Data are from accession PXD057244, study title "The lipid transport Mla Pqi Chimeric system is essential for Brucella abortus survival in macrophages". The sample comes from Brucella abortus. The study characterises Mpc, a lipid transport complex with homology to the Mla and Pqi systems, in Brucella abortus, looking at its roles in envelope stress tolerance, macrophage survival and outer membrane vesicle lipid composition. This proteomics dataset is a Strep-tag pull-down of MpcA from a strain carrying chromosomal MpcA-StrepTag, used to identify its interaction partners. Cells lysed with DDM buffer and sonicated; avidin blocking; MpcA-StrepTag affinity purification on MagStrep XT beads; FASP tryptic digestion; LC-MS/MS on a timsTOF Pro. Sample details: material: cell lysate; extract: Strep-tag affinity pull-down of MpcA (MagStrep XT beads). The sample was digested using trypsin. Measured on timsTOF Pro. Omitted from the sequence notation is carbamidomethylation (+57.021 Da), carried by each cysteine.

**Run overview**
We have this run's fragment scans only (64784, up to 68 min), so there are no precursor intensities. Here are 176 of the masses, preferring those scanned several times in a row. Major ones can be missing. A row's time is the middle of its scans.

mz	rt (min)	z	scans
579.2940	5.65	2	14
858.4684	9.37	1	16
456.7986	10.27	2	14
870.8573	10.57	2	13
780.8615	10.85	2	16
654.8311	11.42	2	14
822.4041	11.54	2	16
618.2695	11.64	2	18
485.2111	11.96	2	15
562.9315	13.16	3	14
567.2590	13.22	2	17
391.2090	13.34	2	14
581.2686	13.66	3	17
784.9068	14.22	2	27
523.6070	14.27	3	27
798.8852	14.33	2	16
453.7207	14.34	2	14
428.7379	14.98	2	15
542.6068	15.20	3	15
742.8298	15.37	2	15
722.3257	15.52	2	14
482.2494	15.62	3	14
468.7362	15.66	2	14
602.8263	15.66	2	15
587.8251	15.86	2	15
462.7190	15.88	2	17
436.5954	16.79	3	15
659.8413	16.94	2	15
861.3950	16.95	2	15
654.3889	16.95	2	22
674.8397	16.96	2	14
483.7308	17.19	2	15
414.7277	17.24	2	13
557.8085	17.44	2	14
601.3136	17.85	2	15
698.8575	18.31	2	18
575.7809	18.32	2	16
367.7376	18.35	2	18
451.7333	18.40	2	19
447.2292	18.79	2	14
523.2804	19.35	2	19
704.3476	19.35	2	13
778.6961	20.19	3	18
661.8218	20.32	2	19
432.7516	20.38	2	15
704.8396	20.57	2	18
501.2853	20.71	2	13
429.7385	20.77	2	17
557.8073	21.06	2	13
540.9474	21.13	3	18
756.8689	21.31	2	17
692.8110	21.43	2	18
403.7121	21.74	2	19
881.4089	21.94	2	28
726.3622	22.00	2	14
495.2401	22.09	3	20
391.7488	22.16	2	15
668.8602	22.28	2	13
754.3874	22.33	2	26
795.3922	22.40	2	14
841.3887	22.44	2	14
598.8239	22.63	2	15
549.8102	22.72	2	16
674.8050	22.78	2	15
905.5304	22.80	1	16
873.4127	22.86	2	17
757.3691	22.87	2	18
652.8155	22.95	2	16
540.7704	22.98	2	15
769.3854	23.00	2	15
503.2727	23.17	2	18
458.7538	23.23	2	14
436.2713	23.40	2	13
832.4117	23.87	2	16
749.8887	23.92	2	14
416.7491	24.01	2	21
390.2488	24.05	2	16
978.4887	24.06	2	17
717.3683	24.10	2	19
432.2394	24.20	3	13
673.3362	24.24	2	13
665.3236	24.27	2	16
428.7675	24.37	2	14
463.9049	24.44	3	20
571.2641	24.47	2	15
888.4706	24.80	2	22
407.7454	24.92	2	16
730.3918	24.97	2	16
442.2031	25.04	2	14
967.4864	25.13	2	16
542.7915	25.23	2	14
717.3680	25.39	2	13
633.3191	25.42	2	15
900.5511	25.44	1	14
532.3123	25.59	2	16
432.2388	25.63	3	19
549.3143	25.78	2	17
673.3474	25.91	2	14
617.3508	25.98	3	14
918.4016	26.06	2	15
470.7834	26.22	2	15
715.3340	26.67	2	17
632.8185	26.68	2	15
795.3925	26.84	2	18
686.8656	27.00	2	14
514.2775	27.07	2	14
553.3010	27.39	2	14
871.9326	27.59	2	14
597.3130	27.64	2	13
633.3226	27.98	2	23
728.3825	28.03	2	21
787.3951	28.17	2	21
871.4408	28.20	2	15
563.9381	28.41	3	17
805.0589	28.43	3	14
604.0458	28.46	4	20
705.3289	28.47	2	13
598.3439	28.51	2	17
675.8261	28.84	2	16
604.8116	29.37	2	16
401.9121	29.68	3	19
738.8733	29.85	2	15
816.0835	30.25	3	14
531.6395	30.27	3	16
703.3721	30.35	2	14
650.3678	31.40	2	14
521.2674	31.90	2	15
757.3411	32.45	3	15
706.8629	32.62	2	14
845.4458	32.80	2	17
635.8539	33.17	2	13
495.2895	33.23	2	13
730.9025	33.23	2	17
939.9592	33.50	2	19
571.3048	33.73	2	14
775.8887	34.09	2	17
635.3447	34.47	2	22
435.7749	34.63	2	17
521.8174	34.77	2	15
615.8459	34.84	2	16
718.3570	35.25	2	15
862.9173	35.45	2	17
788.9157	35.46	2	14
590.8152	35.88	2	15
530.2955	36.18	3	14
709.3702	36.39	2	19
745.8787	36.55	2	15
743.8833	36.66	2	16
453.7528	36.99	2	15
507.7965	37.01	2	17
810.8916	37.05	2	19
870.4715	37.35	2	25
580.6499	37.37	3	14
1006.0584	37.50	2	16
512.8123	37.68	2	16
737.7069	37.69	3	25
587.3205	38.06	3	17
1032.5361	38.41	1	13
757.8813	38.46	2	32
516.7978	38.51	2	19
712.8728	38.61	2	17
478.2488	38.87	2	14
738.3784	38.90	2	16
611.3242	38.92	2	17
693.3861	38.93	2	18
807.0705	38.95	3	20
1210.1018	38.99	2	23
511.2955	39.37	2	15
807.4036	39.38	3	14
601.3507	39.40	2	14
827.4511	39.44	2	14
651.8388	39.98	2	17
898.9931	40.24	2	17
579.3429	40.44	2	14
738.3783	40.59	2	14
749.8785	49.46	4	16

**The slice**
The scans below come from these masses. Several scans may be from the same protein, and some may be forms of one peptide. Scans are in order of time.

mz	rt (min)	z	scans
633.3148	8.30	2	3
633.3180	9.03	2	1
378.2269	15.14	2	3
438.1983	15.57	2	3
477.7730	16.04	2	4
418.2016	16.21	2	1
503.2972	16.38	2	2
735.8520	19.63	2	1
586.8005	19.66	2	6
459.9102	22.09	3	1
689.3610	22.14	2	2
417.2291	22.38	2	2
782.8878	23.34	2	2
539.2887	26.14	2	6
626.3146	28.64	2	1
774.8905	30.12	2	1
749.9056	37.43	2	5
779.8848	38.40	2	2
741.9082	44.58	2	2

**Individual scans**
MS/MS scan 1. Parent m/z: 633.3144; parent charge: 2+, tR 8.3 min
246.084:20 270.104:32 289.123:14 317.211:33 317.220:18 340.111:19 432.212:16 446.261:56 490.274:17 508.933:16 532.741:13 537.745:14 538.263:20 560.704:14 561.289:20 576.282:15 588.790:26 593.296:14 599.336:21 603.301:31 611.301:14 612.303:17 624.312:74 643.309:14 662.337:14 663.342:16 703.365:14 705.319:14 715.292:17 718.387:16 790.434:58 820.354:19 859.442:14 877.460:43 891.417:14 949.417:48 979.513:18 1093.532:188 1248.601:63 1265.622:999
Likeliest peptide: ATDTSKTDEIGK (secure)
Assigned peaks: 270.104 b_3-H2O, 317.220 y_3, 432.212 int. DTSK, 446.261 y_4, 538.263 y_10-H2O 2+, 561.289 y_5, 588.790 y_11-H2O 2+, 624.312 precursor-H2O 2+, 662.337 y_6, 790.434 y_7, 859.442 y_8-H2O, 877.460 y_8, 949.417 b_9, 1093.532 y_10, 1265.622 precursor

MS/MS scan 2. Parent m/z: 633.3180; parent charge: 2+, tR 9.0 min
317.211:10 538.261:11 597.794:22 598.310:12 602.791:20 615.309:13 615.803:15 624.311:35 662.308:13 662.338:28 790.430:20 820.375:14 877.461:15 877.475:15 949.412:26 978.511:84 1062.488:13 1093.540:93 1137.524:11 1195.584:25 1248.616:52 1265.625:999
The same precursor as scan 1. Shared peaks include scan 1's b_9, y_6, y_7, y_8 and y_10.
Likeliest peptide: ATDTSKTDEIGK (secure)
Assigned peaks: 538.261 y_10-H2O 2+, 597.794 y_11 2+, 624.311 precursor-H2O 2+, 662.338 y_6, 790.430 y_7, 820.375 b_8, 877.461 y_8, 949.412 b_9, 978.511 y_9, 1062.488 b_10, 1093.540 y_10, 1265.625 precursor

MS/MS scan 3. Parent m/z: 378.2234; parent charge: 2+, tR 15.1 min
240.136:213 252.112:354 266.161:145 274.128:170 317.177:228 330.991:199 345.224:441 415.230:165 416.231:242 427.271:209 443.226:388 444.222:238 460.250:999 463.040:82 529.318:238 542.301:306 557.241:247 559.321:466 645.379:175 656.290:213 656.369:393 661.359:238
Likeliest peptide: VPVDGIR (secure)
Assigned peaks: 345.224 y_3, 443.226 y_4-NH3, 460.250 y_4, 542.301 y_5-NH3, 559.321 y_5, 656.369 y_6

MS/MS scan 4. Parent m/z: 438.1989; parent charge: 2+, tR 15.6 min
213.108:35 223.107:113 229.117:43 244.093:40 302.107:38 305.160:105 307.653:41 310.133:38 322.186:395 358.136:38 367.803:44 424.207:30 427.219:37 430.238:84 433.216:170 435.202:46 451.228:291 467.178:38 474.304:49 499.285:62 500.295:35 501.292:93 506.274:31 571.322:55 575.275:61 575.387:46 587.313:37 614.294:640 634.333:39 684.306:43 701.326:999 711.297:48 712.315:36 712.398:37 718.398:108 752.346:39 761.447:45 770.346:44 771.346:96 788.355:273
Likeliest peptide: SSSYEFR (secure)
Assigned peaks: 244.093 b_3-H2O, 305.160 y_2-NH3, 307.653 y_4 2+, 322.186 y_2, 433.216 y_3-H2O, 451.228 y_3, 467.178 int. SSYE, 614.294 y_4, 684.306 y_5-NH3, 701.326 y_5, 770.346 y_6-H2O, 788.355 y_6

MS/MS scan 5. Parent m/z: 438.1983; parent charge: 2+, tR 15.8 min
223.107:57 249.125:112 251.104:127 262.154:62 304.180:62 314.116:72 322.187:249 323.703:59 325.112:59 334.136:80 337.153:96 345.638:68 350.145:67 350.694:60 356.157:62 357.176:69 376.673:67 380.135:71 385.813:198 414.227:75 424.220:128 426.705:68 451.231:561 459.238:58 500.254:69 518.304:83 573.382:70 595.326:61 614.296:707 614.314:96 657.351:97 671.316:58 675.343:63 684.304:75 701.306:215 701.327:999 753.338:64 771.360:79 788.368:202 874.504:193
The same precursor as scan 4 and at about the same time. Recurring here: scan 4's y_2, y_3, y_4, y_5 and y_6.
Likeliest peptide: SSSYEFR (secure)
Assigned peaks: 223.107 int. SY-CO, 251.104 int. SY, 304.180 y_2-H2O, 322.187 y_2, 451.231 y_3, 614.296 y_4, 684.304 y_5-NH3, 701.327 y_5, 788.368 y_6

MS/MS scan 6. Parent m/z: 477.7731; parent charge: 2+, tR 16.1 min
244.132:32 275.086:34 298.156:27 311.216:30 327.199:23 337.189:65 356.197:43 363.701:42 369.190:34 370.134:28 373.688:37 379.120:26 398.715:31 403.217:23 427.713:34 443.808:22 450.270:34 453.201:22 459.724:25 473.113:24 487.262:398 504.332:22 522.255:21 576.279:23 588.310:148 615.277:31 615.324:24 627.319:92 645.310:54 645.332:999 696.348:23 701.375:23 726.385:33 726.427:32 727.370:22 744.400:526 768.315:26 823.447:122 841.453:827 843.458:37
Likeliest peptide: LPVGTPQSR (secure)
Assigned peaks: 244.132 y_4 2+, 363.701 y_7-H2O 2+, 450.270 b_5-H2O, 487.262 y_4, 588.310 y_5, 627.319 y_6-H2O, 645.332 y_6, 726.385 y_7-H2O, 727.370 y_7-NH3, 744.400 y_7, 823.447 y_8-H2O, 841.453 y_8

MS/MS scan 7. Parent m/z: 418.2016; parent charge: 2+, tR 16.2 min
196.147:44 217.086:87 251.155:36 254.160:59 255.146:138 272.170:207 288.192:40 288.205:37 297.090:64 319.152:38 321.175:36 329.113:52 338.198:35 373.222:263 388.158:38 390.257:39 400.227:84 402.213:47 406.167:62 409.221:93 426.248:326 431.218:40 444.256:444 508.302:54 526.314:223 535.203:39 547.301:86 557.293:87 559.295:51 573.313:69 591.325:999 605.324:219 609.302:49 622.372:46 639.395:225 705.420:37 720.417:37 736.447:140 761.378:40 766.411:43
Likeliest peptide: DEFATPR (secure)
Assigned peaks: 217.086 a_2, 254.160 y_2-H2O, 255.146 y_2-NH3, 272.170 y_2, 373.222 y_3, 426.248 y_4-H2O, 444.256 y_4, 573.313 y_5-H2O, 591.325 y_5

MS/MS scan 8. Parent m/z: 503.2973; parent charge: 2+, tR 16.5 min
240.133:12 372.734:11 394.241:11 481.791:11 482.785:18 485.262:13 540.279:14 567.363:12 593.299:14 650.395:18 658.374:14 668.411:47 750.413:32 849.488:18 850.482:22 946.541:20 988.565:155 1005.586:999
Likeliest peptide: RVPLTTYR (probable)
Assigned peaks: 540.279 y_4, 567.363 b_5, 650.395 b_6-H2O, 668.411 b_6, 750.413 y_6, 849.488 y_7, 1005.586 precursor

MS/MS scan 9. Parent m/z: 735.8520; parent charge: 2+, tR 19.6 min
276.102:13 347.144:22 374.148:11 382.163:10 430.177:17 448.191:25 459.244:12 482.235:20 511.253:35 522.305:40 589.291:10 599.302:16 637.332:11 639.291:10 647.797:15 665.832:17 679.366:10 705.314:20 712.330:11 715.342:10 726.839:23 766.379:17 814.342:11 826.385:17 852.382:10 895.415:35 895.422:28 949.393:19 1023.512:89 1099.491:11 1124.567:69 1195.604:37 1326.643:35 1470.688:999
Likeliest peptide: SGMATKEEDFVTR (secure)
Assigned peaks: 276.102 b_3, 347.144 b_4, 430.177 b_5-H2O, 448.191 b_5, 522.305 y_4, 589.291 y_10-H2O 2+, 637.332 y_5, 705.314 b_7, 726.839 precursor-H2O 2+, 766.379 y_6, 895.415 y_7, 949.393 b_9, 1023.512 y_8, 1124.567 y_9, 1195.604 y_10, 1326.643 y_11, 1470.688 precursor

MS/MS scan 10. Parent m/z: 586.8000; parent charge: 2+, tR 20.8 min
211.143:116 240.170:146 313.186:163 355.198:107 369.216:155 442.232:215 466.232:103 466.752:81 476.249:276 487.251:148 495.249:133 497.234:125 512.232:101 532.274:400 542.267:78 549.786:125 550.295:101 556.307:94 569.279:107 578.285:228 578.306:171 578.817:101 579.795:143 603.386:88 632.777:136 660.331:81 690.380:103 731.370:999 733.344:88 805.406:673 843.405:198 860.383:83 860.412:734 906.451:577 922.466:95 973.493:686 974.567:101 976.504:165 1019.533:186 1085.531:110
Likeliest peptide: no reliable match
Part of the spectrum fits: GPLTDTINNTK/2 at m/z 587.31, with 369.216 b_4, 476.249 y_4, 690.380 y_6, 805.406 y_7, 906.451 y_8, 1019.533 y_9

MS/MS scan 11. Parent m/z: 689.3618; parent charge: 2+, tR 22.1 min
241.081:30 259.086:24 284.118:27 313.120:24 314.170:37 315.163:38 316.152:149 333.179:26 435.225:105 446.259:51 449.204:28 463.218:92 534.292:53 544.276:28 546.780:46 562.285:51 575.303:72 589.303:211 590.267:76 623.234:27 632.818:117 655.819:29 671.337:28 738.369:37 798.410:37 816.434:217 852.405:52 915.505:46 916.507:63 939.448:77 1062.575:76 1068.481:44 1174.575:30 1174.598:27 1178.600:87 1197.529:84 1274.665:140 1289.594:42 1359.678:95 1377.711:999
Likeliest peptide: LSDFVQVNRN(deam)GK (favoured); alternatively LSDFVQ(deam)VNRNGK (outside chance); alternatively LSDFVQVN(deam)RNGK (outside chance)
Assigned peaks, taking the likeliest candidate: 316.152 b_3, 435.225 a_4, 449.204 int. SDFV, 463.218 b_4, 534.292 a_5, 544.276 b_5-H2O, 562.285 b_5, 589.303 y_5, 632.818 y_11 2+, 671.337 y_6-NH3, 816.434 y_7, 915.505 y_8, 1062.575 y_9, 1174.575 b_10, 1377.711 precursor

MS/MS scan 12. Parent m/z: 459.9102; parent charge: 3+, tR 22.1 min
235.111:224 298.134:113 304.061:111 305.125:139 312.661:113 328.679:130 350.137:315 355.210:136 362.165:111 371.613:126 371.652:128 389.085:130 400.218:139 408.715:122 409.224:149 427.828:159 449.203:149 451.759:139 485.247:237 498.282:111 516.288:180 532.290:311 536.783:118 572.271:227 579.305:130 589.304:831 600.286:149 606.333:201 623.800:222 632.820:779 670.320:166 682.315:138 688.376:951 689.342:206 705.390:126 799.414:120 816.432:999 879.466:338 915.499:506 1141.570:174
Likeliest peptide: LSDFVQVNRN(deam)GK (favoured); alternatively LSDFVQVN(deam)RNGK (outside chance)
Assigned peaks, taking the likeliest candidate: 298.134 b_3-H2O, 408.715 y_7 2+, 449.203 int. SDFV, 485.247 int. VNRN(deam), 572.271 y_5-NH3, 589.304 y_5, 623.800 y_11-H2O 2+, 632.820 y_11 2+, 688.376 y_6, 799.414 y_7-NH3, 816.432 y_7, 915.499 y_8

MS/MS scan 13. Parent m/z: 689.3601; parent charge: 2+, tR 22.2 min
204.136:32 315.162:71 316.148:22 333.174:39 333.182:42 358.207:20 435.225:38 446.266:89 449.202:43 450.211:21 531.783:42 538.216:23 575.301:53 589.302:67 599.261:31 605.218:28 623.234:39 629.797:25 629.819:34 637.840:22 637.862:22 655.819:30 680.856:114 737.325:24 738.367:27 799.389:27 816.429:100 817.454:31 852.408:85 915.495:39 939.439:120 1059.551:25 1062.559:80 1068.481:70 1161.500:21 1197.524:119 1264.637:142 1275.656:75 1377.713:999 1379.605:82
Likeliest peptide: LSDFVQVNRN(deam)GK (probable)
Assigned peaks: 204.136 y_2, 316.148 b_3, 449.202 int. SDFV, 531.783 y_9 2+, 589.302 y_5, 799.389 y_7-NH3, 816.429 y_7, 915.495 y_8, 1059.551 b_9, 1062.559 y_9, 1264.637 y_11, 1377.713 precursor

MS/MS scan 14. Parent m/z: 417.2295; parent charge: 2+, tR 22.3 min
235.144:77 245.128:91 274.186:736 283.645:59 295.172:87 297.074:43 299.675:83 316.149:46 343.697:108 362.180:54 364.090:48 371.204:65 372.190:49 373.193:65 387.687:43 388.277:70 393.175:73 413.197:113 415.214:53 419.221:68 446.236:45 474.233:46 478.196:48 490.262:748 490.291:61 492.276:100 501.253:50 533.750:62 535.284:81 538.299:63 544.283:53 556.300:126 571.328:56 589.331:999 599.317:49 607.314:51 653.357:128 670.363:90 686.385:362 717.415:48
Likeliest peptide: FPVTDVR (secure)
Assigned peaks: 245.128 b_2, 274.186 y_2, 295.172 y_5 2+, 316.149 int. VTD, 343.697 y_6 2+, 371.204 y_3-H2O, 372.190 y_3-NH3, 490.262 y_4, 571.328 y_5-H2O, 589.331 y_5, 686.385 y_6

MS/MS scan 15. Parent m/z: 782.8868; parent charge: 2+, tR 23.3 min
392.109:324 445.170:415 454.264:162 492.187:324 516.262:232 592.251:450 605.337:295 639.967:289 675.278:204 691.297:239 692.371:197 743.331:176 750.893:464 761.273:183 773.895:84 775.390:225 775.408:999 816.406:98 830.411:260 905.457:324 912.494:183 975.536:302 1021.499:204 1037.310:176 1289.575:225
Likeliest peptide: EDM(ox)VVTVSHAGYIK (probable)
Assigned peaks: 392.109 b_3, 691.297 b_6, 750.893 precursor-CH4SO 2+, 773.895 precursor-H2O 2+, 775.408 y_7, 975.536 y_9, 1021.499 b_10-CH4SO

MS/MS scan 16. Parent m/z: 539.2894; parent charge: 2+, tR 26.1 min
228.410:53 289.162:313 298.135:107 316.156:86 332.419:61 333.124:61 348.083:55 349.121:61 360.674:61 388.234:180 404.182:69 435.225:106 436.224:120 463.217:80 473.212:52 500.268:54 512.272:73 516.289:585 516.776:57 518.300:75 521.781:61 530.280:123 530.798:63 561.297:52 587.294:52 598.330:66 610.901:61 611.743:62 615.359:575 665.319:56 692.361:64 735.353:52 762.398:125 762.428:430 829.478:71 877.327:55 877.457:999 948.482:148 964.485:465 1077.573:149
Relative to scan 13, the neutral mass is about 300.14 Da lighter. The peaks in common include scan 13's b_3. Moved by the same mass: that scan's y_5 to 289.162 (y_2 here), y_7 to 516.289 (y_4 here), y_8 to 615.359 (y_5 here), y_9 to 762.428 (y_6 here), y_11 to 964.485 (y_8 here).
Likeliest peptide: LSDFVQVNR (secure)
Assigned peaks: 289.162 y_2, 316.156 b_3, 388.234 y_3, 435.225 a_4, 463.217 b_4, 516.289 y_4, 530.280 precursor-H2O 2+, 598.330 y_5-NH3, 615.359 y_5, 762.428 y_6, 877.457 y_7, 964.485 y_8, 1077.573 precursor

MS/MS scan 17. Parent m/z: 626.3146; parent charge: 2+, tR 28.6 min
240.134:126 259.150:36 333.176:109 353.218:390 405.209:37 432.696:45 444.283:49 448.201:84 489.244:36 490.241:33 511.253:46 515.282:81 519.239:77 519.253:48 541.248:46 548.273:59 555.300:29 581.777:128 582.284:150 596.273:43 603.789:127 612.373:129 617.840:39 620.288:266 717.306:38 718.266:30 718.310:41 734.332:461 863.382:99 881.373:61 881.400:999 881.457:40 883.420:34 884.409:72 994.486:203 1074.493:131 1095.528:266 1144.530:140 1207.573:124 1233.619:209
Likeliest peptide: GVTIFNTADGEK (secure)
Assigned peaks: 240.134 b_3-H2O, 333.176 y_3, 353.218 b_4-H2O, 432.696 y_8-NH3 2+, 448.201 y_4, 519.239 y_5, 548.273 y_10 2+, 620.288 y_6, 717.306 y_7-NH3, 734.332 y_7, 863.382 y_8-H2O, 881.400 y_8, 994.486 y_9, 1095.528 y_10

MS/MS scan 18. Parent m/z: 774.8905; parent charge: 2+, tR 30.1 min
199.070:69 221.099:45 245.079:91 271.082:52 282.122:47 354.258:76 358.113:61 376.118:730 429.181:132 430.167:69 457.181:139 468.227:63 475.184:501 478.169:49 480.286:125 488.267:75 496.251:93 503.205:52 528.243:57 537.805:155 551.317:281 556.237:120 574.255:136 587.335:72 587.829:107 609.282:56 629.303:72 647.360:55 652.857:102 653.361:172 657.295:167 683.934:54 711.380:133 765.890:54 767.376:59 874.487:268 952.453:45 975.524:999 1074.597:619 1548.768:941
Likeliest peptide: EDMVVTVSHAGYIK (secure)
Assigned peaks: 245.079 b_2, 358.113 b_3-H2O, 376.118 b_3, 457.181 b_4-H2O, 475.184 b_4, 480.286 y_4, 488.267 y_9 2+, 537.805 y_10 2+, 551.317 y_5, 556.237 b_5-H2O, 574.255 b_5, 587.335 y_11 2+, 652.857 y_12 2+, 657.295 b_6-H2O, 765.890 precursor-H2O 2+, 874.487 y_8, 975.524 y_9, 1074.597 y_10, 1548.768 precursor

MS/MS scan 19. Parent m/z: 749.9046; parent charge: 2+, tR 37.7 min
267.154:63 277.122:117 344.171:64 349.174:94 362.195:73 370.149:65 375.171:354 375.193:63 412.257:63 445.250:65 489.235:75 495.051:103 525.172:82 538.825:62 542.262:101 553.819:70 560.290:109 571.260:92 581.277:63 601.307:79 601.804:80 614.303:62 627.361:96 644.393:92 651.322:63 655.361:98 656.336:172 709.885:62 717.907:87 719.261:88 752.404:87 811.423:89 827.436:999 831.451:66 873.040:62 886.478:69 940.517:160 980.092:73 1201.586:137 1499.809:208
Likeliest peptide: ALINM(ox)LPLQQGER (probable)
Assigned peaks: 375.171 int. INM(ox), 412.257 b_4, 489.235 y_4, 542.262 b_5-NH3, 601.307 y_10 2+, 601.804 y_10 2+ 13C, 655.361 b_6-NH3, 717.907 precursor-CH4SO 2+, 752.404 b_7-NH3, 827.436 y_7, 940.517 y_8, 1201.586 y_10

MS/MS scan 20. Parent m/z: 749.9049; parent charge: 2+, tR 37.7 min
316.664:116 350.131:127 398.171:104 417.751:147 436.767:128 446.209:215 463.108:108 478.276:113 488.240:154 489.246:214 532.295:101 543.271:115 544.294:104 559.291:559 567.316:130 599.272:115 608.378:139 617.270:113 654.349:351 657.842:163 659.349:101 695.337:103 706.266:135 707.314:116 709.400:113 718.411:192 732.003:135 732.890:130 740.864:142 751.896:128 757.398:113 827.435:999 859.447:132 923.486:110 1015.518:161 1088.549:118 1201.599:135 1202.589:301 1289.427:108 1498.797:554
The same precursor as scan 19 and at about the same time. Recurring here: scan 19's y_4, y_7 and y_10.
Likeliest peptide: ALINM(ox)LPLQQGER (probable)
Assigned peaks: 489.246 y_4, 559.291 b_5, 608.378 b_6-CH4SO, 657.842 y_11 2+, 827.435 y_7, 923.486 y_8-NH3, 1201.599 y_10, 1498.797 precursor

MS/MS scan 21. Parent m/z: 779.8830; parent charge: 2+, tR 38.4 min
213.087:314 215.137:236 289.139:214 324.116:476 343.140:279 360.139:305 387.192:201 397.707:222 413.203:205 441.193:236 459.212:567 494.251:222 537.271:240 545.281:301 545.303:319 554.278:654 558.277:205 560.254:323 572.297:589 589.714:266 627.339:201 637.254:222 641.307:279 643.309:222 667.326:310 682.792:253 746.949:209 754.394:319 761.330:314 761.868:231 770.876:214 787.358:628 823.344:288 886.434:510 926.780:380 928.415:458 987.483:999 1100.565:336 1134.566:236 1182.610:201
Likeliest peptide: EETVLTVSEFGYGK (probable)
Assigned peaks: 360.139 b_3, 441.193 b_4-H2O, 459.212 b_4, 494.251 y_9 2+, 554.278 b_5-H2O, 572.297 b_5, 754.394 b_7-H2O, 770.876 precursor-H2O 2+, 787.358 y_7, 886.434 y_8, 987.483 y_9, 1100.565 y_10, 1182.610 y_11-NH3

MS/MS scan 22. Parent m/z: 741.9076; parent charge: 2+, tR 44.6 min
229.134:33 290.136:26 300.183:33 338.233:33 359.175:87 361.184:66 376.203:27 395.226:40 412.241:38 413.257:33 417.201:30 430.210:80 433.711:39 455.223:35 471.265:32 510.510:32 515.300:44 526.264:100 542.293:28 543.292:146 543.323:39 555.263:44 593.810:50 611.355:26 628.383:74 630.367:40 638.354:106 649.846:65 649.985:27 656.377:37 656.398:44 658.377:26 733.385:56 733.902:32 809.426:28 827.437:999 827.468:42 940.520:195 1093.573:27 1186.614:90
Relative to scan 20, this peptide measures about 15.99 Da lighter. Shared peaks include that scan's y_7. Moved by the same mass, divided by the ion's charge: scan 20's b_5 to 543.292, y_11 2+ to 649.846.
Likeliest peptide: ALINMLPLQQGER (probable)
Assigned peaks: 359.175 int. INM, 361.184 y_3, 395.226 b_4-NH3, 515.300 a_5, 526.264 b_5-NH3, 543.292 b_5, 628.383 a_6, 649.846 y_11 2+, 656.377 b_6, 733.385 precursor-NH3 2+, 809.426 y_7-H2O, 827.437 y_7, 940.520 y_8

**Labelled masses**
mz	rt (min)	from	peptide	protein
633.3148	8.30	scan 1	ATDTSKTDEIGK	gyrA
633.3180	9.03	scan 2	ATDTSKTDEIGK	gyrA
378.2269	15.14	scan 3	VPVDGIR	gyrA
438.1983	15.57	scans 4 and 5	SSSYEFR	gyrA
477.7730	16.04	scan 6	LPVGTPQSR	gyrA
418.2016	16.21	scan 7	DEFATPR	gyrA
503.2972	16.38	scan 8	RVPLTTYR	gyrA
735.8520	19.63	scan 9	SGMATKEEDFVTR	gyrA
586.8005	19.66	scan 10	unlabelled	-
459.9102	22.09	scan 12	LSDFVQVNRN(deam)GK (site uncertain)	gyrA
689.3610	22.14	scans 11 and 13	LSDFVQVNRN(deam)GK	gyrA
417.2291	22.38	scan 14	FPVTDVR	gyrA
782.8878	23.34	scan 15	EDM(ox)VVTVSHAGYIK	gyrA
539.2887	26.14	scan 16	LSDFVQVNR	gyrA
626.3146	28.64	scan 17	GVTIFNTADGEK	gyrA
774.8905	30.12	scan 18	EDMVVTVSHAGYIK	gyrA
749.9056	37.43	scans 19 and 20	ALINM(ox)LPLQQGER	gyrA
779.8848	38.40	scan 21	EETVLTVSEFGYGK	gyrA
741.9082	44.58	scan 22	ALINMLPLQQGER	gyrA

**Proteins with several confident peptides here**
- Scans 1, 2, 3, 4, 5, 6, 7, 8, 9, 11, 12, 13, 14, 15, 16, 17, 18, 19, 20, 21 and 22: 14 peptides of DNA gyrase subunit A (gyrA, Q57D40). These scans cover residues 506-512, 532-553, 563-575, 602-610, 613-625, 658-669, 705-711, 795-808, 810-816, 827-838, 863-869 and 877-888 of its 922 residues.